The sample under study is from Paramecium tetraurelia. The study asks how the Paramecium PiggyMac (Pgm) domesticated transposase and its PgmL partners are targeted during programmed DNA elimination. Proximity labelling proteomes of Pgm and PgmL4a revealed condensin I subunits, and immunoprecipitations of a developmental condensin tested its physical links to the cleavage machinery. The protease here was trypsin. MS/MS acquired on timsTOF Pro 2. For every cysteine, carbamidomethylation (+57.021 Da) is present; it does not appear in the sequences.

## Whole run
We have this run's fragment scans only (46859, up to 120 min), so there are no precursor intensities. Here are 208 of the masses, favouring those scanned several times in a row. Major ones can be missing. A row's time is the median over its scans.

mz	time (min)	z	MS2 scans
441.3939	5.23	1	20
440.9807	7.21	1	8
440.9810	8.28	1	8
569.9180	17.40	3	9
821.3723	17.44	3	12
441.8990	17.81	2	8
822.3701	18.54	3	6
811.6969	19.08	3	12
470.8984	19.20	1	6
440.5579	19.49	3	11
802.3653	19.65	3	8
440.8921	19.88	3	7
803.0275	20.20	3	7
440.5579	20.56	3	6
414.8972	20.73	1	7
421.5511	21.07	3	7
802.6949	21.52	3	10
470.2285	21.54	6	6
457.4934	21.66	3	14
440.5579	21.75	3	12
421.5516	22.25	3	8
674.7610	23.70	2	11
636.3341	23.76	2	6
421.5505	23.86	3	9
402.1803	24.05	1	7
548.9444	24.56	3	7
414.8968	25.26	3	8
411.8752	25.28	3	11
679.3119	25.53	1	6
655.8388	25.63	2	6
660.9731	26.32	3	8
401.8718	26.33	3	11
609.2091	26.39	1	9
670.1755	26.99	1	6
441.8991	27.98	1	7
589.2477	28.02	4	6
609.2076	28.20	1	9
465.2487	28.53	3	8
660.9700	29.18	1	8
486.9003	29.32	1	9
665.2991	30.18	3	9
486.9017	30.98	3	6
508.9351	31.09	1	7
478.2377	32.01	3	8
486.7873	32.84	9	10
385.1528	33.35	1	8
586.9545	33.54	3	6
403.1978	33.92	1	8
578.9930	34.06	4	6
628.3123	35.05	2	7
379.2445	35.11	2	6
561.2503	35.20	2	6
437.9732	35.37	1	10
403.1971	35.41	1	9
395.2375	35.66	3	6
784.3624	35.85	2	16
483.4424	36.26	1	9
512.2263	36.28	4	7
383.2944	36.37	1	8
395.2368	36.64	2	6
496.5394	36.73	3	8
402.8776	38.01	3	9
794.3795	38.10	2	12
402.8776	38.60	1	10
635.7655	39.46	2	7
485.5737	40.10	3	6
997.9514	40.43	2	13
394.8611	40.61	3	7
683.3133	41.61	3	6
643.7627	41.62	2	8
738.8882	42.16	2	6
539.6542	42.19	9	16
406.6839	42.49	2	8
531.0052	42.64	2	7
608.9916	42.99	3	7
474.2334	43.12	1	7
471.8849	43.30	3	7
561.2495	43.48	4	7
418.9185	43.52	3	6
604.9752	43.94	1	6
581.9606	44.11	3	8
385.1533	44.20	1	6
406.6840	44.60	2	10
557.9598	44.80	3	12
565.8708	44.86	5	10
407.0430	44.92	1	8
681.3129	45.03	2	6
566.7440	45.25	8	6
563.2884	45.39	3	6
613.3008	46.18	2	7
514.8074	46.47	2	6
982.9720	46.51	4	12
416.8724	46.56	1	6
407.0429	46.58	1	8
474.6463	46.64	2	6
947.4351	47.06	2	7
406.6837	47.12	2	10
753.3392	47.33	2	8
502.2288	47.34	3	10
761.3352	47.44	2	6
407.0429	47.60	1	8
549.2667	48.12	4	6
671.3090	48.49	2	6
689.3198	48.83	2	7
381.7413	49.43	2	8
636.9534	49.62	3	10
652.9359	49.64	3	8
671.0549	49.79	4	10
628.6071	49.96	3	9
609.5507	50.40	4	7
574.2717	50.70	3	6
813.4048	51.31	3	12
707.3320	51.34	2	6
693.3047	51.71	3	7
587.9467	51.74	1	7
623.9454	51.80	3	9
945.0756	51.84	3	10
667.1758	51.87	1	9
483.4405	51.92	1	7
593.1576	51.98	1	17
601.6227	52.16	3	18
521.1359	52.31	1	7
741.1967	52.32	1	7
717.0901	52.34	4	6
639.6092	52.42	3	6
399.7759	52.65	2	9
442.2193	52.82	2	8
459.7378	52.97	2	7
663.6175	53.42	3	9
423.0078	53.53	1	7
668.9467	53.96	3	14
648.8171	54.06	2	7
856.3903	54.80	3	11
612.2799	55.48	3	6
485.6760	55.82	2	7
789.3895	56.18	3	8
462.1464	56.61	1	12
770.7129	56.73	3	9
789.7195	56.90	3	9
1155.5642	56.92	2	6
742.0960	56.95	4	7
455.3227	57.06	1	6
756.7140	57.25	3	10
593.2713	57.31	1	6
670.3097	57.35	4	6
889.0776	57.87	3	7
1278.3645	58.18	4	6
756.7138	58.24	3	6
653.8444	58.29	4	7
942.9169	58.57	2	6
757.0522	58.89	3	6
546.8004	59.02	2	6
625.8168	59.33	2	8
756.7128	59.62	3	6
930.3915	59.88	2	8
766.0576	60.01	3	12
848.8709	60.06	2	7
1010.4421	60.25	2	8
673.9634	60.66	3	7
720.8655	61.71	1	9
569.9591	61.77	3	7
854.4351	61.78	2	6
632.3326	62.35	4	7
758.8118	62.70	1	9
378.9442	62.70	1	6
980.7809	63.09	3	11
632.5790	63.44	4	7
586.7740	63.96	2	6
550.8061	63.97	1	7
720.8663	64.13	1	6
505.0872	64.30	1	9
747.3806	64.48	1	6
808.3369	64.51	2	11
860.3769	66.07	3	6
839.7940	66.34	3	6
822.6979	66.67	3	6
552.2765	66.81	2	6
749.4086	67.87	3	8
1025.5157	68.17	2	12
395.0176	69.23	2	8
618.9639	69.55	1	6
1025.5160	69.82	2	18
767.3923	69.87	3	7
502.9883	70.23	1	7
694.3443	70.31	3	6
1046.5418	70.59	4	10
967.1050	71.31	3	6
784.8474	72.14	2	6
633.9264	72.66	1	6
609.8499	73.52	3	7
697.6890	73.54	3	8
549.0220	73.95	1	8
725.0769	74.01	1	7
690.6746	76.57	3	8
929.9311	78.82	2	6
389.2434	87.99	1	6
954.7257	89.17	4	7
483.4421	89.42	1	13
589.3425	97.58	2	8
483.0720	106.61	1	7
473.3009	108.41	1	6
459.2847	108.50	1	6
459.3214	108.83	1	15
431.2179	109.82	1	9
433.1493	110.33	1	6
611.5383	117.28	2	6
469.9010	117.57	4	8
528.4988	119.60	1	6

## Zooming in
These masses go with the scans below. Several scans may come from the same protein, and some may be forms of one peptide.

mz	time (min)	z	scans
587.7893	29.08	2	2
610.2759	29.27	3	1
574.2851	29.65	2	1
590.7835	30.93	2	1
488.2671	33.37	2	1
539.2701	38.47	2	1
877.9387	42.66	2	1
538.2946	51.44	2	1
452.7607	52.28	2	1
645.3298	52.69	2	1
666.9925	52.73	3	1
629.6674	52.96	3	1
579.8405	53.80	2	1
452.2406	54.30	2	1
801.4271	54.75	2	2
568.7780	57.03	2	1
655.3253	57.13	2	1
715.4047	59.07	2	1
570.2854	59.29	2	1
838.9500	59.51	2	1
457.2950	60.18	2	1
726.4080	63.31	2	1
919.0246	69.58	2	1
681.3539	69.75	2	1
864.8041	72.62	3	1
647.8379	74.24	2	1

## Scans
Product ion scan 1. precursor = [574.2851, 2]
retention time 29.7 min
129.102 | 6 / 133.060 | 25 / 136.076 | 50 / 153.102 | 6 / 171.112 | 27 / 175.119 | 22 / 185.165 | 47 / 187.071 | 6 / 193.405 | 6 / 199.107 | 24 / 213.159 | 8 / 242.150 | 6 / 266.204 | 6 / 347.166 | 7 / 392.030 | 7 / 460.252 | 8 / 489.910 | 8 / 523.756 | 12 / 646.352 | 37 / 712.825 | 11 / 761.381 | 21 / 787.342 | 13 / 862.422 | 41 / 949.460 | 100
Putative peptide: TPSTDSVLGDR 0.99
From: Uncharacterized protein (GSPATT00004235001, A0BC74)
Annotation:
129.102 | 6 (unassigned) / 133.060 | 25 (unassigned) / 136.076 | 50 (unassigned) / 153.102 | 6 (unassigned) / 171.112 | 27 (a2) / 175.119 | 22 (y1) / 185.165 | 47 (VL-CO internal) / 187.071 | 6 (unassigned) / 193.405 | 6 (unassigned) / 199.107 | 24 (b2) / 213.159 | 8 (VL internal) / 242.150 | 6 (unassigned) / 266.204 | 6 (unassigned) / 347.166 | 7 (y3) / 392.030 | 7 (unassigned) / 460.252 | 8 (y4) / 489.910 | 8 (unassigned) / 523.756 | 12 (y10^2) / 646.352 | 37 (y6) / 712.825 | 11 (unassigned) / 761.381 | 21 (y7) / 787.342 | 13 (unassigned) / 862.422 | 41 (y8) / 949.460 | 100 (y9)

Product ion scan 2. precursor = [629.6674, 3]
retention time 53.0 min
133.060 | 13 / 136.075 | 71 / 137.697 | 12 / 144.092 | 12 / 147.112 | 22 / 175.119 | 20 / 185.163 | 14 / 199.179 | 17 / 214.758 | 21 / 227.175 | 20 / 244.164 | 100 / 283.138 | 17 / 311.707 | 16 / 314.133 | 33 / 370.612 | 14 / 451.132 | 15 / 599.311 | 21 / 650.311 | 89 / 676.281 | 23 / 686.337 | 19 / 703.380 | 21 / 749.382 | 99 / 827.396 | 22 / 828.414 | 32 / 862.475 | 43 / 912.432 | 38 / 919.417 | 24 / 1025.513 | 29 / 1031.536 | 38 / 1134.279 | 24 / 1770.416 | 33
Putative peptide: GKDQGLPTDIIVYQDPK 0.90
From: non-specific serine/threonine protein kinase (GSPATT00037143001, A0CC42)
Annotation:
133.060 | 13 (unassigned) / 136.075 | 71 (imm(Y)) / 137.697 | 12 (unassigned) / 144.092 | 12 (unassigned) / 147.112 | 22 (y1) / 175.119 | 20 (unassigned) / 185.163 | 14 (unassigned) / 199.179 | 17 (II-CO internal) / 214.758 | 21 (unassigned) / 227.175 | 20 (II internal) / 244.164 | 100 (y2) / 283.138 | 17 (b3-H2O) / 311.707 | 16 (unassigned) / 314.133 | 33 (PTD internal) / 370.612 | 14 (unassigned) / 451.132 | 15 (unassigned) / 599.311 | 21 (b6) / 650.311 | 89 (y5) / 676.281 | 23 (unassigned) / 686.337 | 19 (unassigned) / 703.380 | 21 (unassigned) / 749.382 | 99 (y6) / 827.396 | 22 (unassigned) / 828.414 | 32 (unassigned) / 862.475 | 43 (y7) / 912.432 | 38 (b9) / 919.417 | 24 (unassigned) / 1025.513 | 29 (b10) / 1031.536 | 38 (unassigned) / 1134.279 | 24 (unassigned) / 1770.416 | 33 (unassigned)

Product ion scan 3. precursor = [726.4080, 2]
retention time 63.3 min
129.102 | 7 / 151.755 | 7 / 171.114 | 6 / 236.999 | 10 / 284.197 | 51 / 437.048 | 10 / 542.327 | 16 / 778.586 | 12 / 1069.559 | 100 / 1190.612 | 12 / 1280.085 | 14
Putative peptide: IGIVPDVDTPALNK 0.90
From: Uncharacterized protein (GSPATT00004235001, A0BC74)
Annotation:
129.102 | 7 (y1-H2O) / 151.755 | 7 (unassigned) / 171.114 | 6 (b2) / 236.999 | 10 (unassigned) / 284.197 | 51 (b3) / 437.048 | 10 (unassigned) / 542.327 | 16 (y5) / 778.586 | 12 (unassigned) / 1069.559 | 100 (y10) / 1190.612 | 12 (unassigned) / 1280.085 | 14 (unassigned)

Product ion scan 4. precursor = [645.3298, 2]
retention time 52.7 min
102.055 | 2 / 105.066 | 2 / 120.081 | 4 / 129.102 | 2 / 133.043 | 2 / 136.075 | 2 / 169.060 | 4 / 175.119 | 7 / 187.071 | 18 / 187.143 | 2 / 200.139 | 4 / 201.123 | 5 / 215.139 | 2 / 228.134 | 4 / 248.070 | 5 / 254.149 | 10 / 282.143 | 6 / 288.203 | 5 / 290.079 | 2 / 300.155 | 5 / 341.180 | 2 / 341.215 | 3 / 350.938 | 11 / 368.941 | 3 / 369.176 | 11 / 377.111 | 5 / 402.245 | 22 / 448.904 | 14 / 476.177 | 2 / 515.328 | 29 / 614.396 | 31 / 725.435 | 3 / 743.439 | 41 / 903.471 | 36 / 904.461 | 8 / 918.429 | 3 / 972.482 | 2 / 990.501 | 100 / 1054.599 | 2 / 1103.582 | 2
Putative peptide: EGISCEVINLR 0.99
From: Pyruvate dehydrogenase E1 component subunit beta (GSPATT00032874001, A0BWV5)
Annotation:
102.055 | 2 (a1) / 105.066 | 2 (unassigned) / 120.081 | 4 (unassigned) / 129.102 | 2 (unassigned) / 133.043 | 2 (imm(C(cam))) / 136.075 | 2 (unassigned) / 169.060 | 4 (b2-H2O) / 175.119 | 7 (y1) / 187.071 | 18 (b2) / 187.143 | 2 (unassigned) / 200.139 | 4 (IN-CO internal) / 201.123 | 5 (IS internal) / 215.139 | 2 (unassigned) / 228.134 | 4 (IN internal) / 248.070 | 5 (SC internal) / 254.149 | 10 (unassigned) / 282.143 | 6 (b3-H2O) / 288.203 | 5 (y2) / 290.079 | 2 (CE internal) / 300.155 | 5 (b3) / 341.180 | 2 (unassigned) / 341.215 | 3 (INL internal) / 350.938 | 11 (unassigned) / 368.941 | 3 (unassigned) / 369.176 | 11 (b4-H2O) / 377.111 | 5 (SCE internal) / 402.245 | 22 (y3) / 448.904 | 14 (unassigned) / 476.177 | 2 (SCEV internal) / 515.328 | 29 (y4) / 614.396 | 31 (y5) / 725.435 | 3 (y6-H2O) / 743.439 | 41 (y6) / 903.471 | 36 (y7) / 904.461 | 8 (unassigned) / 918.429 | 3 (unassigned) / 972.482 | 2 (y8-H2O) / 990.501 | 100 (y8) / 1054.599 | 2 (unassigned) / 1103.582 | 2 (y9)

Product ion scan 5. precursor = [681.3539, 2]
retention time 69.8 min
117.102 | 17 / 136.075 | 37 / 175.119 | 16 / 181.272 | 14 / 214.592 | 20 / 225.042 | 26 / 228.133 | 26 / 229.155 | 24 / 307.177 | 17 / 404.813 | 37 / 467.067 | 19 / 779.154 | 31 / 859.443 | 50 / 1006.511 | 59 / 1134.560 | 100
Putative peptide: VQQFFVQYFR 0.90
From: Exportin-1 C-terminal domain-containing protein (GSPATT00013367001, A0D4D4)
Annotation:
117.102 | 17 (unassigned) / 136.075 | 37 (imm(Y)) / 175.119 | 16 (y1) / 181.272 | 14 (unassigned) / 214.592 | 20 (unassigned) / 225.042 | 26 (unassigned) / 228.133 | 26 (b2) / 229.155 | 24 (unassigned) / 307.177 | 17 (unassigned) / 404.813 | 37 (unassigned) / 467.067 | 19 (unassigned) / 779.154 | 31 (unassigned) / 859.443 | 50 (y6) / 1006.511 | 59 (y7) / 1134.560 | 100 (y8)

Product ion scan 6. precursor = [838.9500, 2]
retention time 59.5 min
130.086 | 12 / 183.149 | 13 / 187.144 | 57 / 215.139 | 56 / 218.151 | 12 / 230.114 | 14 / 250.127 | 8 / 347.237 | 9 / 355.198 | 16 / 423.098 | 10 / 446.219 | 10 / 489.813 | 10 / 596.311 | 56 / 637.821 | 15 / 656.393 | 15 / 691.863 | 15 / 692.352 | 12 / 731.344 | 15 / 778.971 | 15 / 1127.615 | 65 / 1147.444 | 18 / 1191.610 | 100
Putative peptide: TILGTPGYM(ox)APEIVAK 0.90
From: non-specific serine/threonine protein kinase (GSPATT00037143001, A0CC42)
Annotation:
130.086 | 12 (y1-NH3) / 183.149 | 13 (unassigned) / 187.144 | 57 (a2) / 215.139 | 56 (b2) / 218.151 | 12 (y2) / 230.114 | 14 (unassigned) / 250.127 | 8 (unassigned) / 347.237 | 9 (unassigned) / 355.198 | 16 (unassigned) / 423.098 | 10 (unassigned) / 446.219 | 10 (unassigned) / 489.813 | 10 (unassigned) / 596.311 | 56 (y11^2) / 637.821 | 15 (y12-H2O^2) / 656.393 | 15 (y6) / 691.863 | 15 (unassigned) / 692.352 | 12 (unassigned) / 731.344 | 15 (unassigned) / 778.971 | 15 (unassigned) / 1127.615 | 65 (y11-CH4SO) / 1147.444 | 18 (unassigned) / 1191.610 | 100 (y11)

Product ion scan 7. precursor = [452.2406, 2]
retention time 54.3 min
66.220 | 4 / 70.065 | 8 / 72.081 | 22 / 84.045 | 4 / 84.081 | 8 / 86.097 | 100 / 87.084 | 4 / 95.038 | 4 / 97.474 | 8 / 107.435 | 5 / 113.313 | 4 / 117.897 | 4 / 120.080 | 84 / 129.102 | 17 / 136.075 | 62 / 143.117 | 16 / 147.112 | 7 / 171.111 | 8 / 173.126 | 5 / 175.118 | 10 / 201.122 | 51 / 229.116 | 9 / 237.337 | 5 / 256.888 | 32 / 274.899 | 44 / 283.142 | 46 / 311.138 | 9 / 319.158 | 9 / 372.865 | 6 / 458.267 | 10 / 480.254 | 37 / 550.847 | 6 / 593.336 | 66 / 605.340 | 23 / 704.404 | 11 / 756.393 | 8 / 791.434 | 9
Putative peptide: FYIFTGR 0.90
From: Uncharacterized protein (GSPATT00004235001, A0BC74)
Annotation:
66.220 | 4 (unassigned) / 70.065 | 8 (unassigned) / 72.081 | 22 (unassigned) / 84.045 | 4 (unassigned) / 84.081 | 8 (unassigned) / 86.097 | 100 (imm(L/I)) / 87.084 | 4 (unassigned) / 95.038 | 4 (unassigned) / 97.474 | 8 (unassigned) / 107.435 | 5 (unassigned) / 113.313 | 4 (unassigned) / 117.897 | 4 (unassigned) / 120.080 | 84 (imm(F)) / 129.102 | 17 (unassigned) / 136.075 | 62 (imm(Y)) / 143.117 | 16 (unassigned) / 147.112 | 7 (unassigned) / 171.111 | 8 (unassigned) / 173.126 | 5 (unassigned) / 175.118 | 10 (y1) / 201.122 | 51 (unassigned) / 229.116 | 9 (unassigned) / 237.337 | 5 (unassigned) / 256.888 | 32 (unassigned) / 274.899 | 44 (unassigned) / 283.142 | 46 (a2) / 311.138 | 9 (b2) / 319.158 | 9 (unassigned) / 372.865 | 6 (unassigned) / 458.267 | 10 (unassigned) / 480.254 | 37 (y4) / 550.847 | 6 (unassigned) / 593.336 | 66 (y5) / 605.340 | 23 (unassigned) / 704.404 | 11 (unassigned) / 756.393 | 8 (y6) / 791.434 | 9 (unassigned)

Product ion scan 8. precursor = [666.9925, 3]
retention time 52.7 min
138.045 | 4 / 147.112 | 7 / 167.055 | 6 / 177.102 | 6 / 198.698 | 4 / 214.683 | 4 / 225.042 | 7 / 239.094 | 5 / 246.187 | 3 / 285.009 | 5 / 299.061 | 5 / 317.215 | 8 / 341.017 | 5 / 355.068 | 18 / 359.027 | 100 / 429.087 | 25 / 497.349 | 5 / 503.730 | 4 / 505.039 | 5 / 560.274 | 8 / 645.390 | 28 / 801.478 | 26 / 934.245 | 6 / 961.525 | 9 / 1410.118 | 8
Putative peptide: GFM(ox)TLQAGDTCGVTQVAVK 0.90
From: cathepsin L (GSPATT00003840001, A0ECF4)
Annotation:
138.045 | 4 (unassigned) / 147.112 | 7 (y1) / 167.055 | 6 (unassigned) / 177.102 | 6 (a2) / 198.698 | 4 (unassigned) / 214.683 | 4 (unassigned) / 225.042 | 7 (unassigned) / 239.094 | 5 (unassigned) / 246.187 | 3 (unassigned) / 285.009 | 5 (unassigned) / 299.061 | 5 (unassigned) / 317.215 | 8 (y3) / 341.017 | 5 (unassigned) / 355.068 | 18 (unassigned) / 359.027 | 100 (unassigned) / 429.087 | 25 (unassigned) / 497.349 | 5 (unassigned) / 503.730 | 4 (unassigned) / 505.039 | 5 (unassigned) / 560.274 | 8 (unassigned) / 645.390 | 28 (y6) / 801.478 | 26 (y8) / 934.245 | 6 (unassigned) / 961.525 | 9 (unassigned) / 1410.118 | 8 (unassigned)

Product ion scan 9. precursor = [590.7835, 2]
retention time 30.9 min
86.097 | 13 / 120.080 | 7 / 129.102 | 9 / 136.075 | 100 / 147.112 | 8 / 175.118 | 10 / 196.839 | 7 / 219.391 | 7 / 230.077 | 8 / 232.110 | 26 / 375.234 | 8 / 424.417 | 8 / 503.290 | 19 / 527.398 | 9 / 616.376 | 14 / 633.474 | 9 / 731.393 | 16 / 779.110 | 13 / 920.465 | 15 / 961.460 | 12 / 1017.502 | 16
Putative peptide: YGNDDIQSIR 0.99
From: Uncharacterized protein (GSPATT00004235001, A0BC74)
Annotation:
86.097 | 13 (imm(L/I)) / 120.080 | 7 (unassigned) / 129.102 | 9 (unassigned) / 136.075 | 100 (imm(Y)) / 147.112 | 8 (unassigned) / 175.118 | 10 (y1) / 196.839 | 7 (unassigned) / 219.391 | 7 (unassigned) / 230.077 | 8 (ND internal) / 232.110 | 26 (unassigned) / 375.234 | 8 (y3) / 424.417 | 8 (unassigned) / 503.290 | 19 (y4) / 527.398 | 9 (unassigned) / 616.376 | 14 (y5) / 633.474 | 9 (unassigned) / 731.393 | 16 (y6) / 779.110 | 13 (unassigned) / 920.465 | 15 (unassigned) / 961.460 | 12 (unassigned) / 1017.502 | 16 (y9)

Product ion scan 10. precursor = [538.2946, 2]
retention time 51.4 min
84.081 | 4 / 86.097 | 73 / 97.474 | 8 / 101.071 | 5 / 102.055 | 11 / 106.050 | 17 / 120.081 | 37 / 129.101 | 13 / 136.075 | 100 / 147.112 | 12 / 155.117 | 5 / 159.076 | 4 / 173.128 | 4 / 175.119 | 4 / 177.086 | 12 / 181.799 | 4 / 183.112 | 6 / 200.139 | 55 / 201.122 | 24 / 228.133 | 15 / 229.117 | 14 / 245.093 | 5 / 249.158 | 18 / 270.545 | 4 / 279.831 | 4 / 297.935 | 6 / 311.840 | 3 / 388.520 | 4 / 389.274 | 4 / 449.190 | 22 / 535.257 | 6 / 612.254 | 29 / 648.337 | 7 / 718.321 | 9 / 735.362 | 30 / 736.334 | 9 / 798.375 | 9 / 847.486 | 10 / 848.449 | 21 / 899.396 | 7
Putative peptide: NLLSLCEVK 0.90
From: Exportin-1 C-terminal domain-containing protein (GSPATT00013367001, A0D4D4)
Annotation:
84.081 | 4 (imm(K-NH3)) / 86.097 | 73 (imm(L/I)) / 97.474 | 8 (unassigned) / 101.071 | 5 (unassigned) / 102.055 | 11 (imm(E)) / 106.050 | 17 (unassigned) / 120.081 | 37 (unassigned) / 129.101 | 13 (y1-H2O) / 136.075 | 100 (unassigned) / 147.112 | 12 (y1) / 155.117 | 5 (unassigned) / 159.076 | 4 (unassigned) / 173.128 | 4 (unassigned) / 175.119 | 4 (unassigned) / 177.086 | 12 (unassigned) / 181.799 | 4 (unassigned) / 183.112 | 6 (unassigned) / 200.139 | 55 (a2) / 201.122 | 24 (unassigned) / 228.133 | 15 (b2) / 229.117 | 14 (unassigned) / 245.093 | 5 (unassigned) / 249.158 | 18 (unassigned) / 270.545 | 4 (unassigned) / 279.831 | 4 (unassigned) / 297.935 | 6 (unassigned) / 311.840 | 3 (unassigned) / 388.520 | 4 (unassigned) / 389.274 | 4 (unassigned) / 449.190 | 22 (unassigned) / 535.257 | 6 (y4) / 612.254 | 29 (unassigned) / 648.337 | 7 (y5) / 718.321 | 9 (unassigned) / 735.362 | 30 (y6) / 736.334 | 9 (unassigned) / 798.375 | 9 (unassigned) / 847.486 | 10 (unassigned) / 848.449 | 21 (y7) / 899.396 | 7 (unassigned)

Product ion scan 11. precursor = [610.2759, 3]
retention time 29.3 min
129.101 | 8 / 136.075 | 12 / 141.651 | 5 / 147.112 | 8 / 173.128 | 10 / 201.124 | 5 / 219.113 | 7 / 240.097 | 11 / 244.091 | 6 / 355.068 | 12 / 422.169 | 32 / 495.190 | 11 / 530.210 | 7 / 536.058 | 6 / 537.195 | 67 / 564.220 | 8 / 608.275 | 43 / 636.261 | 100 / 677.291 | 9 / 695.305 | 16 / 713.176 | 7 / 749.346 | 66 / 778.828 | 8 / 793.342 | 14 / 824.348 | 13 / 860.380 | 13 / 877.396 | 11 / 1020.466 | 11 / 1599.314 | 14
Putative peptide: GADHNLSEQQLVDCDK 0.99
From: cathepsin L (GSPATT00003840001, A0ECF4)
Annotation:
129.101 | 8 (y1-H2O) / 136.075 | 12 (unassigned) / 141.651 | 5 (unassigned) / 147.112 | 8 (y1) / 173.128 | 10 (LS-CO internal) / 201.124 | 5 (LS internal) / 219.113 | 7 (unassigned) / 240.097 | 11 (unassigned) / 244.091 | 6 (b3) / 355.068 | 12 (unassigned) / 422.169 | 32 (y3) / 495.190 | 11 (b5) / 530.210 | 7 (unassigned) / 536.058 | 6 (unassigned) / 537.195 | 67 (y4) / 564.220 | 8 (unassigned) / 608.275 | 43 (b6) / 636.261 | 100 (y5) / 677.291 | 9 (b7-H2O) / 695.305 | 16 (b7) / 713.176 | 7 (unassigned) / 749.346 | 66 (y6) / 778.828 | 8 (unassigned) / 793.342 | 14 (unassigned) / 824.348 | 13 (b8) / 860.380 | 13 (y7-NH3) / 877.396 | 11 (y7) / 1020.466 | 11 (unassigned) / 1599.314 | 14 (unassigned)

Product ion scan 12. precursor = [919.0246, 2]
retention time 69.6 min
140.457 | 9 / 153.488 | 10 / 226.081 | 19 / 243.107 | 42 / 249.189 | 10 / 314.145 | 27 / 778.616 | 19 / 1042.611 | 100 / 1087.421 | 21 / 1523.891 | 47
Putative peptide: NQAPSVVVPLQTTELIK 0.60
From: Uncharacterized protein (GSPATT00004235001, A0BC74), if the peptide is right
Annotation:
140.457 | 9 (unassigned) / 153.488 | 10 (unassigned) / 226.081 | 19 (b2-NH3) / 243.107 | 42 (b2) / 249.189 | 10 (unassigned) / 314.145 | 27 (b3) / 778.616 | 19 (unassigned) / 1042.611 | 100 (y9) / 1087.421 | 21 (unassigned) / 1523.891 | 47 (y14)

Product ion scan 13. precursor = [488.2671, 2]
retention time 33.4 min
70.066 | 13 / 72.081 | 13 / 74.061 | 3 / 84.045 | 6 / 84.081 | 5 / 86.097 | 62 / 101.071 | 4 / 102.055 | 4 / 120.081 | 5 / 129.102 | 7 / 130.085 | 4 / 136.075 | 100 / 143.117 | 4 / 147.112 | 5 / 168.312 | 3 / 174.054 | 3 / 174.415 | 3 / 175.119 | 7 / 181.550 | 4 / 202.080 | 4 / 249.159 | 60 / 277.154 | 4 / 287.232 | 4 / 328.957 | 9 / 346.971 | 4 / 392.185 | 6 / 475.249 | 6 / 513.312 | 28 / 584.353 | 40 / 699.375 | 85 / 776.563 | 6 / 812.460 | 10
Putative peptide: YLDAPIQR 0.99
From: a variant or close relative of Pyruvate dehydrogenase E1 component subunit beta (GSPATT00032874001, A0BWV5)
Annotation:
70.066 | 13 (imm(P)) / 72.081 | 13 (unassigned) / 74.061 | 3 (unassigned) / 84.045 | 6 (imm(Q-NH3)) / 84.081 | 5 (unassigned) / 86.097 | 62 (imm(L/I)) / 101.071 | 4 (imm(Q)) / 102.055 | 4 (unassigned) / 120.081 | 5 (unassigned) / 129.102 | 7 (unassigned) / 130.085 | 4 (unassigned) / 136.075 | 100 (imm(Y)) / 143.117 | 4 (unassigned) / 147.112 | 5 (unassigned) / 168.312 | 3 (unassigned) / 174.054 | 3 (unassigned) / 174.415 | 3 (unassigned) / 175.119 | 7 (y1) / 181.550 | 4 (unassigned) / 202.080 | 4 (unassigned) / 249.159 | 60 (a2) / 277.154 | 4 (b2) / 287.232 | 4 (unassigned) / 328.957 | 9 (unassigned) / 346.971 | 4 (unassigned) / 392.185 | 6 (b3) / 475.249 | 6 (unassigned) / 513.312 | 28 (y4) / 584.353 | 40 (y5) / 699.375 | 85 (y6) / 776.563 | 6 (unassigned) / 812.460 | 10 (y7)

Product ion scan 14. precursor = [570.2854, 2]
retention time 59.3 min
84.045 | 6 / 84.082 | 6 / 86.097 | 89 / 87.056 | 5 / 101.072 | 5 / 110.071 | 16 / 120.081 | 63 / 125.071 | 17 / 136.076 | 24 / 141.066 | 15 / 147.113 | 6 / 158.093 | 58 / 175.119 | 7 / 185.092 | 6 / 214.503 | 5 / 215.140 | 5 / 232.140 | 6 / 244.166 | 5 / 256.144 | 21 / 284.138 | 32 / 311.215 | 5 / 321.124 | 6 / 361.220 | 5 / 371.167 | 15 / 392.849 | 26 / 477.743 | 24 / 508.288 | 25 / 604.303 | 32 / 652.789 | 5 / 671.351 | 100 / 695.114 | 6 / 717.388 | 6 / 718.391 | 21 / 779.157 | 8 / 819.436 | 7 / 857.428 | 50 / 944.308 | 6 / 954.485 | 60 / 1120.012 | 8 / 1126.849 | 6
Putative peptide: NAPWYFVSR 0.99
From: Uncharacterized protein (GSPATT00004235001, A0BC74)
Annotation:
84.045 | 6 (unassigned) / 84.082 | 6 (unassigned) / 86.097 | 89 (unassigned) / 87.056 | 5 (a1) / 101.072 | 5 (unassigned) / 110.071 | 16 (unassigned) / 120.081 | 63 (imm(F)) / 125.071 | 17 (unassigned) / 136.076 | 24 (imm(Y)) / 141.066 | 15 (unassigned) / 147.113 | 6 (unassigned) / 158.093 | 58 (a2) / 175.119 | 7 (y1) / 185.092 | 6 (unassigned) / 214.503 | 5 (unassigned) / 215.140 | 5 (unassigned) / 232.140 | 6 (unassigned) / 244.166 | 5 (unassigned) / 256.144 | 21 (PW-CO internal) / 284.138 | 32 (PW internal) / 311.215 | 5 (unassigned) / 321.124 | 6 (unassigned) / 361.220 | 5 (y3) / 371.167 | 15 (unassigned) / 392.849 | 26 (unassigned) / 477.743 | 24 (y7^2) / 508.288 | 25 (y4) / 604.303 | 32 (unassigned) / 652.789 | 5 (unassigned) / 671.351 | 100 (y5) / 695.114 | 6 (unassigned) / 717.388 | 6 (unassigned) / 718.391 | 21 (unassigned) / 779.157 | 8 (unassigned) / 819.436 | 7 (unassigned) / 857.428 | 50 (y6) / 944.308 | 6 (unassigned) / 954.485 | 60 (y7) / 1120.012 | 8 (unassigned) / 1126.849 | 6 (unassigned)

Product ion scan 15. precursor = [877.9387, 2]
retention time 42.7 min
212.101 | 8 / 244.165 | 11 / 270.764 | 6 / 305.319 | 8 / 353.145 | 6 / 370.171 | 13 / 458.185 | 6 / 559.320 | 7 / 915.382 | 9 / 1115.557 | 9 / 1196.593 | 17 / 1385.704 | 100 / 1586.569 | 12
Putative peptide: NPGTPGNTQTVEAPFPK 0.90
From: Uncharacterized protein (GSPATT00004235001, A0BC74)
Annotation:
212.101 | 8 (b2) / 244.165 | 11 (y2) / 270.764 | 6 (unassigned) / 305.319 | 8 (unassigned) / 353.145 | 6 (b4-NH3) / 370.171 | 13 (b4) / 458.185 | 6 (unassigned) / 559.320 | 7 (y5) / 915.382 | 9 (unassigned) / 1115.557 | 9 (unassigned) / 1196.593 | 17 (unassigned) / 1385.704 | 100 (y13) / 1586.569 | 12 (unassigned)

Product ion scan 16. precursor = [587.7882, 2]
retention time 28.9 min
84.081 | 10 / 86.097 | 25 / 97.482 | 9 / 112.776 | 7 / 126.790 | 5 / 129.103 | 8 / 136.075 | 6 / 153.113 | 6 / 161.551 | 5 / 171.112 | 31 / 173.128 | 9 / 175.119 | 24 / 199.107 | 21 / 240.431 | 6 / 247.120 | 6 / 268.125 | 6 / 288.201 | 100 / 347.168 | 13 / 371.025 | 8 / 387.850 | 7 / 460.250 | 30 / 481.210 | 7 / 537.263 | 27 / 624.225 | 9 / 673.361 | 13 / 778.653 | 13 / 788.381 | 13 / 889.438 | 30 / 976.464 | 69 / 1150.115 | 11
Putative peptide: TPSTDNVLGDR 0.99
From: Uncharacterized protein (GSPATT00004235001, A0BC74)
Annotation:
84.081 | 10 (unassigned) / 86.097 | 25 (imm(L/I)) / 97.482 | 9 (unassigned) / 112.776 | 7 (unassigned) / 126.790 | 5 (unassigned) / 129.103 | 8 (unassigned) / 136.075 | 6 (unassigned) / 153.113 | 6 (unassigned) / 161.551 | 5 (unassigned) / 171.112 | 31 (a2) / 173.128 | 9 (unassigned) / 175.119 | 24 (y1) / 199.107 | 21 (b2) / 240.431 | 6 (unassigned) / 247.120 | 6 (unassigned) / 268.125 | 6 (b3-H2O) / 288.201 | 100 (unassigned) / 347.168 | 13 (y3) / 371.025 | 8 (unassigned) / 387.850 | 7 (unassigned) / 460.250 | 30 (y4) / 481.210 | 7 (unassigned) / 537.263 | 27 (y10^2) / 624.225 | 9 (unassigned) / 673.361 | 13 (y6) / 778.653 | 13 (unassigned) / 788.381 | 13 (y7) / 889.438 | 30 (y8) / 976.464 | 69 (y9) / 1150.115 | 11 (unassigned)

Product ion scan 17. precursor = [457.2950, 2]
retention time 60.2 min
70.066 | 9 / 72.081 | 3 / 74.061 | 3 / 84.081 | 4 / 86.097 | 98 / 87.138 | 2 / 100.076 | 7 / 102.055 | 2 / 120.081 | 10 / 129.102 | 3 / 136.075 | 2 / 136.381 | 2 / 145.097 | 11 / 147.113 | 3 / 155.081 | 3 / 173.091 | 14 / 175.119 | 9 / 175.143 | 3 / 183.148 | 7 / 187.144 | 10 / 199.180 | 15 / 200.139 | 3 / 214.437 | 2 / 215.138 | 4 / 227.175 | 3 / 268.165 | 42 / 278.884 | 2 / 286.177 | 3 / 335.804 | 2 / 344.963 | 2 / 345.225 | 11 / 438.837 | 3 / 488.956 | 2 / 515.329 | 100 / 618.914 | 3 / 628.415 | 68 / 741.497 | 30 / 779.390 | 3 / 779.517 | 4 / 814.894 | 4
Putative peptide: unassigned

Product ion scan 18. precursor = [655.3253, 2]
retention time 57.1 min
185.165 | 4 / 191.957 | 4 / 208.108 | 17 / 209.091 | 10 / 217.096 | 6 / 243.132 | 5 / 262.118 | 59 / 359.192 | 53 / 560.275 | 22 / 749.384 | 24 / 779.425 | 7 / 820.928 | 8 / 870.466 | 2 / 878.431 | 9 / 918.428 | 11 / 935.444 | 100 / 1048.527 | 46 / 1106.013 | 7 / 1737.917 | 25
Putative peptide: FNIGEGSFVPDK 0.99
From: Uncharacterized protein (GSPATT00004235001, A0BC74)
Annotation:
185.165 | 4 (unassigned) / 191.957 | 4 (unassigned) / 208.108 | 17 (unassigned) / 209.091 | 10 (unassigned) / 217.096 | 6 (unassigned) / 243.132 | 5 (unassigned) / 262.118 | 59 (b2) / 359.192 | 53 (y3) / 560.275 | 22 (unassigned) / 749.384 | 24 (y7) / 779.425 | 7 (unassigned) / 820.928 | 8 (unassigned) / 870.466 | 2 (unassigned) / 878.431 | 9 (y8) / 918.428 | 11 (y9-NH3) / 935.444 | 100 (y9) / 1048.527 | 46 (b10) / 1106.013 | 7 (unassigned) / 1737.917 | 25 (unassigned)

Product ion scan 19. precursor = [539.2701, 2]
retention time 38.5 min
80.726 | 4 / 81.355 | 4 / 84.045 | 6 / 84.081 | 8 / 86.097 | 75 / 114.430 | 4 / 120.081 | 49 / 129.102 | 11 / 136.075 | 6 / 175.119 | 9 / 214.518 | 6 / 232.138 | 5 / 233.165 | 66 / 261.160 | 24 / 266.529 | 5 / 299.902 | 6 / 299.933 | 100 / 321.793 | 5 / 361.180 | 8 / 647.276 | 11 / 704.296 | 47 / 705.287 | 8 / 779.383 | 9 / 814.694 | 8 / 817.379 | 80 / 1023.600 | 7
Putative peptide: FILGGNDEGR 0.99
From: Uncharacterized protein (GSPATT00004235001, A0BC74)
Annotation:
80.726 | 4 (unassigned) / 81.355 | 4 (unassigned) / 84.045 | 6 (imm(E-H2O)) / 84.081 | 8 (unassigned) / 86.097 | 75 (imm(L/I)) / 114.430 | 4 (unassigned) / 120.081 | 49 (imm(F)) / 129.102 | 11 (unassigned) / 136.075 | 6 (unassigned) / 175.119 | 9 (y1) / 214.518 | 6 (unassigned) / 232.138 | 5 (y2) / 233.165 | 66 (a2) / 261.160 | 24 (b2) / 266.529 | 5 (unassigned) / 299.902 | 6 (unassigned) / 299.933 | 100 (unassigned) / 321.793 | 5 (unassigned) / 361.180 | 8 (y3) / 647.276 | 11 (y6) / 704.296 | 47 (y7) / 705.287 | 8 (unassigned) / 779.383 | 9 (unassigned) / 814.694 | 8 (unassigned) / 817.379 | 80 (y8) / 1023.600 | 7 (unassigned)

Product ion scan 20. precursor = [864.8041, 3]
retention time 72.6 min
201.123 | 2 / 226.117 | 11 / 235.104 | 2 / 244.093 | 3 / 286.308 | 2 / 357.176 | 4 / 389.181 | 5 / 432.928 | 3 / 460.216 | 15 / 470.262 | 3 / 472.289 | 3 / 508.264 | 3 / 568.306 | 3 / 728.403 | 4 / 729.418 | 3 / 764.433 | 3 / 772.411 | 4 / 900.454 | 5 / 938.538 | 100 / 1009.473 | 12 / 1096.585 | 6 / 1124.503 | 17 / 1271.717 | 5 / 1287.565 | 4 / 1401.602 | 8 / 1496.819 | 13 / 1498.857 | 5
Putative peptide: FGQPTLQQPVPQYAVPLQQSPIR 0.90
From: Chromosome undetermined scaffold_89, whole genome shotgun sequence (EPI32, Q3SDG3)
Annotation:
201.123 | 2 (unassigned) / 226.117 | 11 (QP internal) / 235.104 | 2 (unassigned) / 244.093 | 3 (unassigned) / 286.308 | 2 (unassigned) / 357.176 | 4 (unassigned) / 389.181 | 5 (PQY internal) / 432.928 | 3 (unassigned) / 460.216 | 15 (PQYA internal) / 470.262 | 3 (unassigned) / 472.289 | 3 (y4) / 508.264 | 3 (unassigned) / 568.306 | 3 (PTLQQ internal) / 728.403 | 4 (y6) / 729.418 | 3 (unassigned) / 764.433 | 3 (unassigned) / 772.411 | 4 (b7) / 900.454 | 5 (b8) / 938.538 | 100 (y8) / 1009.473 | 12 (unassigned) / 1096.585 | 6 (b10) / 1124.503 | 17 (unassigned) / 1271.717 | 5 (y11) / 1287.565 | 4 (unassigned) / 1401.602 | 8 (unassigned) / 1496.819 | 13 (y13) / 1498.857 | 5 (unassigned)
Probable co-eluting peptide: SLQNYDGSDLEWFR (2+, m/z 865.40): b2 201.123, y3 508.264, y8 1009.473, y9 1124.503, y10 1287.565, y11 1401.602

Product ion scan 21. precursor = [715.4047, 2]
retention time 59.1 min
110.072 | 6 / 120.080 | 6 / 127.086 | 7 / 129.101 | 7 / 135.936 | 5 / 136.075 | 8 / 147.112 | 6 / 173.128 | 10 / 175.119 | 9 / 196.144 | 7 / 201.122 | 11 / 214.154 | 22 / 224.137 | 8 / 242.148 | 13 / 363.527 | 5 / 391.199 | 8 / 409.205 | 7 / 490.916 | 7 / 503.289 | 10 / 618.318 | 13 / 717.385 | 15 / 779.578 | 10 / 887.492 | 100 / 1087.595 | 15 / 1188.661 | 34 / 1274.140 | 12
Putative peptide: QLTTVGLVDQISR 0.99
From: Uncharacterized protein (GSPATT00004235001, A0BC74)
Annotation:
110.072 | 6 (unassigned) / 120.080 | 6 (unassigned) / 127.086 | 7 (unassigned) / 129.101 | 7 (unassigned) / 135.936 | 5 (unassigned) / 136.075 | 8 (unassigned) / 147.112 | 6 (unassigned) / 173.128 | 10 (TV-CO internal) / 175.119 | 9 (y1) / 196.144 | 7 (unassigned) / 201.122 | 11 (TV internal) / 214.154 | 22 (a2) / 224.137 | 8 (b2-H2O) / 242.148 | 13 (b2) / 363.527 | 5 (unassigned) / 391.199 | 8 (unassigned) / 409.205 | 7 (unassigned) / 490.916 | 7 (unassigned) / 503.289 | 10 (y4) / 618.318 | 13 (y5) / 717.385 | 15 (y6) / 779.578 | 10 (unassigned) / 887.492 | 100 (y8) / 1087.595 | 15 (y10) / 1188.661 | 34 (y11) / 1274.140 | 12 (unassigned)

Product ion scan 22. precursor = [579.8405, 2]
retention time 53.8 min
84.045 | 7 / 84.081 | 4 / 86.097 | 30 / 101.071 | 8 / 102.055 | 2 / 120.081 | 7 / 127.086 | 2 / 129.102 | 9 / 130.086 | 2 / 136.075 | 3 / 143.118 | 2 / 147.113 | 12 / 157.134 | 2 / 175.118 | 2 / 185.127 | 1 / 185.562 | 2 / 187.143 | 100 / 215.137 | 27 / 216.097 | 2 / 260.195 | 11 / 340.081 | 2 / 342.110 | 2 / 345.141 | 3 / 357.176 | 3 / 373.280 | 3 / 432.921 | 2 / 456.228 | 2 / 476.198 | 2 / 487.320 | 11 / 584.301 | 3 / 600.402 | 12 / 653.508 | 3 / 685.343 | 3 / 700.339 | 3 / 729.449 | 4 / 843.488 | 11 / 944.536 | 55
Putative peptide: TLTNEINILK 0.99
From: non-specific serine/threonine protein kinase (GSPATT00037143001, A0CC42)
Annotation:
84.045 | 7 (imm(E-H2O)) / 84.081 | 4 (imm(K-NH3)) / 86.097 | 30 (imm(L/I)) / 101.071 | 8 (unassigned) / 102.055 | 2 (imm(E)) / 120.081 | 7 (unassigned) / 127.086 | 2 (unassigned) / 129.102 | 9 (y1-H2O) / 130.086 | 2 (y1-NH3) / 136.075 | 3 (unassigned) / 143.118 | 2 (unassigned) / 147.113 | 12 (y1) / 157.134 | 2 (unassigned) / 175.118 | 2 (unassigned) / 185.127 | 1 (unassigned) / 185.562 | 2 (unassigned) / 187.143 | 100 (a2) / 215.137 | 27 (b2) / 216.097 | 2 (TN internal) / 260.195 | 11 (y2) / 340.081 | 2 (unassigned) / 342.110 | 2 (unassigned) / 345.141 | 3 (TNE internal) / 357.176 | 3 (NEI internal) / 373.280 | 3 (y3) / 432.921 | 2 (unassigned) / 456.228 | 2 (unassigned) / 476.198 | 2 (unassigned) / 487.320 | 11 (y4) / 584.301 | 3 (unassigned) / 600.402 | 12 (y5) / 653.508 | 3 (unassigned) / 685.343 | 3 (unassigned) / 700.339 | 3 (unassigned) / 729.449 | 4 (y6) / 843.488 | 11 (y7) / 944.536 | 55 (y8)

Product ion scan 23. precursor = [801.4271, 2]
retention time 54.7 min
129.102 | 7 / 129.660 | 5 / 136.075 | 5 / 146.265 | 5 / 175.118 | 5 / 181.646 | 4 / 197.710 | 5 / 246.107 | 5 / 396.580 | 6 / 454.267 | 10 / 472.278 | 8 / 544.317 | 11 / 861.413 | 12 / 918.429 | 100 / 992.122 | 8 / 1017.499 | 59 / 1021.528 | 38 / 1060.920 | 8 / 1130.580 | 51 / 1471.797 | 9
Putative peptide: SGTILLVGSDDQQIR 0.99
From: Uncharacterized protein (GSPATT00034193001, A0C1P9)
Annotation:
129.102 | 7 (unassigned) / 129.660 | 5 (unassigned) / 136.075 | 5 (unassigned) / 146.265 | 5 (unassigned) / 175.118 | 5 (y1) / 181.646 | 4 (unassigned) / 197.710 | 5 (unassigned) / 246.107 | 5 (b3) / 396.580 | 6 (unassigned) / 454.267 | 10 (b5-H2O) / 472.278 | 8 (b5) / 544.317 | 11 (y4) / 861.413 | 12 (y7) / 918.429 | 100 (y8) / 992.122 | 8 (unassigned) / 1017.499 | 59 (y9) / 1021.528 | 38 (unassigned) / 1060.920 | 8 (unassigned) / 1130.580 | 51 (y10) / 1471.797 | 9 (unassigned)

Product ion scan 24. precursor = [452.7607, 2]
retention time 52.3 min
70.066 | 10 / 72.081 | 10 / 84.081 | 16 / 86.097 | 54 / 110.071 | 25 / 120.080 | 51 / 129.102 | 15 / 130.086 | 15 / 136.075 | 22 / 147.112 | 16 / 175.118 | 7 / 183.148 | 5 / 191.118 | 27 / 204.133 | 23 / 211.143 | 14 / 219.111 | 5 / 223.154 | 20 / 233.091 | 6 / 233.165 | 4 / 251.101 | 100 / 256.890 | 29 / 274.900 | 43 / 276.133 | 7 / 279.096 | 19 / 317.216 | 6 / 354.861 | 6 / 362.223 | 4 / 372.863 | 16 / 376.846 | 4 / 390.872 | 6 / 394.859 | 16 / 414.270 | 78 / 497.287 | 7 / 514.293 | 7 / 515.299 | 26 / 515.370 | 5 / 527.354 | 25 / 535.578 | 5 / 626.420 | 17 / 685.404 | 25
Putative peptide: DYVIPIGK 0.99
From: Pyruvate dehydrogenase E1 component subunit beta (GSPATT00032874001, A0BWV5)
Annotation:
70.066 | 10 (imm(P)) / 72.081 | 10 (imm(V)) / 84.081 | 16 (imm(K-NH3)) / 86.097 | 54 (imm(L/I)) / 110.071 | 25 (unassigned) / 120.080 | 51 (unassigned) / 129.102 | 15 (y1-H2O) / 130.086 | 15 (y1-NH3) / 136.075 | 22 (imm(Y)) / 147.112 | 16 (y1) / 175.118 | 7 (unassigned) / 183.148 | 5 (IP-CO internal) / 191.118 | 27 (unassigned) / 204.133 | 23 (y2) / 211.143 | 14 (IP internal) / 219.111 | 5 (unassigned) / 223.154 | 20 (unassigned) / 233.091 | 6 (unassigned) / 233.165 | 4 (unassigned) / 251.101 | 100 (a2) / 256.890 | 29 (unassigned) / 274.900 | 43 (unassigned) / 276.133 | 7 (unassigned) / 279.096 | 19 (b2) / 317.216 | 6 (y3) / 354.861 | 6 (unassigned) / 362.223 | 4 (unassigned) / 372.863 | 16 (unassigned) / 376.846 | 4 (unassigned) / 390.872 | 6 (unassigned) / 394.859 | 16 (unassigned) / 414.270 | 78 (y4) / 497.287 | 7 (unassigned) / 514.293 | 7 (unassigned) / 515.299 | 26 (unassigned) / 515.370 | 5 (unassigned) / 527.354 | 25 (y5) / 535.578 | 5 (unassigned) / 626.420 | 17 (y6) / 685.404 | 25 (unassigned)

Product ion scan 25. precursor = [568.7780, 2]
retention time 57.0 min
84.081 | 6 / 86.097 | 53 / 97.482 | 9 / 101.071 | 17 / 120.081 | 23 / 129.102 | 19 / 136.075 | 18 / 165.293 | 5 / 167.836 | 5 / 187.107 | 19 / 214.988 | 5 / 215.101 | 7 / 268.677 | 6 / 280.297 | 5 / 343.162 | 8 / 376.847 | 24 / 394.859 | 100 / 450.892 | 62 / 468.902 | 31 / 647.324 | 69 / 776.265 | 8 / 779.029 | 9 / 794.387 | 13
Putative peptide: DVQFPGFNGR 0.90
From: Uncharacterized protein (GSPATT00004235001, A0BC74)
Annotation:
84.081 | 6 (unassigned) / 86.097 | 53 (unassigned) / 97.482 | 9 (unassigned) / 101.071 | 17 (imm(Q)) / 120.081 | 23 (imm(F)) / 129.102 | 19 (unassigned) / 136.075 | 18 (unassigned) / 165.293 | 5 (unassigned) / 167.836 | 5 (unassigned) / 187.107 | 19 (a2) / 214.988 | 5 (unassigned) / 215.101 | 7 (b2) / 268.677 | 6 (unassigned) / 280.297 | 5 (unassigned) / 343.162 | 8 (b3) / 376.847 | 24 (unassigned) / 394.859 | 100 (unassigned) / 450.892 | 62 (unassigned) / 468.902 | 31 (unassigned) / 647.324 | 69 (y6) / 776.265 | 8 (unassigned) / 779.029 | 9 (unassigned) / 794.387 | 13 (y7)

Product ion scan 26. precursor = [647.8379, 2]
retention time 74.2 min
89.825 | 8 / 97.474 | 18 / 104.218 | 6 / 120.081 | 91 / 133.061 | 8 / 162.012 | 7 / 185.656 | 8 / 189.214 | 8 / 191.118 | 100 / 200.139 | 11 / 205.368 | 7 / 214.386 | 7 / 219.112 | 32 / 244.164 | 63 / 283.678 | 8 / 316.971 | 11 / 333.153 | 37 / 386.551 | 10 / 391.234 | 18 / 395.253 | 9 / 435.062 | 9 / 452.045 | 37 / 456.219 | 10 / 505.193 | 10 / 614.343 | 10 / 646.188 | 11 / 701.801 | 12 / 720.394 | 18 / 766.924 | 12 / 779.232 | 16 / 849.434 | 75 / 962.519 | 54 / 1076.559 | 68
Putative peptide: AFNLEELSFPK 0.99
From: Pyruvate dehydrogenase E1 component subunit beta (GSPATT00032874001, A0BWV5)
Annotation:
89.825 | 8 (unassigned) / 97.474 | 18 (unassigned) / 104.218 | 6 (unassigned) / 120.081 | 91 (imm(F)) / 133.061 | 8 (unassigned) / 162.012 | 7 (unassigned) / 185.656 | 8 (unassigned) / 189.214 | 8 (unassigned) / 191.118 | 100 (a2) / 200.139 | 11 (unassigned) / 205.368 | 7 (unassigned) / 214.386 | 7 (unassigned) / 219.112 | 32 (b2) / 244.164 | 63 (y2) / 283.678 | 8 (unassigned) / 316.971 | 11 (unassigned) / 333.153 | 37 (b3) / 386.551 | 10 (unassigned) / 391.234 | 18 (y3) / 395.253 | 9 (unassigned) / 435.062 | 9 (unassigned) / 452.045 | 37 (unassigned) / 456.219 | 10 (unassigned) / 505.193 | 10 (unassigned) / 614.343 | 10 (unassigned) / 646.188 | 11 (unassigned) / 701.801 | 12 (unassigned) / 720.394 | 18 (y6) / 766.924 | 12 (unassigned) / 779.232 | 16 (unassigned) / 849.434 | 75 (y7) / 962.519 | 54 (y8) / 1076.559 | 68 (y9)

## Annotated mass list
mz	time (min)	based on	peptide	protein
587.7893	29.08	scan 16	TPSTDNVLGDR	Uncharacterized protein (A0BC74)
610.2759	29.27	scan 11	GADHNLSEQQLVDCDK	cathepsin L (A0ECF4)
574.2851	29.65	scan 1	TPSTDSVLGDR	Uncharacterized protein (A0BC74)
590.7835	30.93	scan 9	YGNDDIQSIR	Uncharacterized protein (A0BC74)
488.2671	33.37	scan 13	YLDAPIQR	a variant or close relative of Pyruvate dehydrogenase E1 component subunit beta (A0BWV5)
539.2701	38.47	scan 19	FILGGNDEGR	Uncharacterized protein (A0BC74)
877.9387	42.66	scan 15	NPGTPGNTQTVEAPFPK	Uncharacterized protein (A0BC74)
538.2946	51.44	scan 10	NLLSLCEVK	Exportin-1 C-terminal domain-containing protein (A0D4D4)
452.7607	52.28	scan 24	DYVIPIGK	Pyruvate dehydrogenase E1 component subunit beta (A0BWV5)
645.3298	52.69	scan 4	EGISCEVINLR	Pyruvate dehydrogenase E1 component subunit beta (A0BWV5)
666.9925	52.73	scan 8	GFM(ox)TLQAGDTCGVTQVAVK	cathepsin L (A0ECF4)
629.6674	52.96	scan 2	GKDQGLPTDIIVYQDPK	non-specific serine/threonine protein kinase (A0CC42)
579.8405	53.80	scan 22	TLTNEINILK	non-specific serine/threonine protein kinase (A0CC42)
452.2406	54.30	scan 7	FYIFTGR	Uncharacterized protein (A0BC74)
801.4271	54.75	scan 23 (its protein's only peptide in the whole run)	SGTILLVGSDDQQIR	Uncharacterized protein (A0C1P9) (rests on one peptide)
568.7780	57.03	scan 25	DVQFPGFNGR	Uncharacterized protein (A0BC74)
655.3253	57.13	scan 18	FNIGEGSFVPDK	Uncharacterized protein (A0BC74)
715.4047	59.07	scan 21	QLTTVGLVDQISR	Uncharacterized protein (A0BC74)
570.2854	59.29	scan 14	NAPWYFVSR	Uncharacterized protein (A0BC74)
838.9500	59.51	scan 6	TILGTPGYM(ox)APEIVAK	non-specific serine/threonine protein kinase (A0CC42)
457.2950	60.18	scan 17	unlabelled	-
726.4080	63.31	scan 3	IGIVPDVDTPALNK	Uncharacterized protein (A0BC74)
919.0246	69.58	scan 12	NQAPSVVVPLQTTELIK (uncertain)	Uncharacterized protein (A0BC74), if the peptide is right
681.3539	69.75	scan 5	VQQFFVQYFR	Exportin-1 C-terminal domain-containing protein (A0D4D4)
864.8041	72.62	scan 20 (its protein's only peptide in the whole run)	FGQPTLQQPVPQYAVPLQQSPIR	EPI32 (rests on one peptide)
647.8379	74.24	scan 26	AFNLEELSFPK	Pyruvate dehydrogenase E1 component subunit beta (A0BWV5)

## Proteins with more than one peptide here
- Scans 1, 3, 7, 9, 14, 15, 16, 18, 19, 21 and 25: 11 peptides of Uncharacterized protein (GSPATT00004235001, A0BC74). These scans cover residues 781-789, 1380-1396, 1527-1536, 1776-1789, 2275-2285, 2370-2376, 2392-2403, 2588-2597, 2637-2649, 2983-2992 and 3118-3128 of its 3807 residues. Scan 12 may belong here too.
- Scans 2, 6 and 22: 3 peptides of non-specific serine/threonine protein kinase (GSPATT00037143001, A0CC42). These scans cover residues 57-66, 178-193 and 365-381 of its 472 residues.
- Scans 4, 13, 24 and 26: 4 peptides of Pyruvate dehydrogenase E1 component subunit beta (GSPATT00032874001, A0BWV5) or of its close relatives.
- Scans 5 and 10: 2 peptides of Exportin-1 C-terminal domain-containing protein (GSPATT00013367001, A0D4D4). These scans cover residues 40-48 and 205-214 of its 572 residues.
- Scans 8 and 11: 2 peptides of cathepsin L (GSPATT00003840001, A0ECF4). These scans cover residues 155-170 and 289-307 of its 309 residues.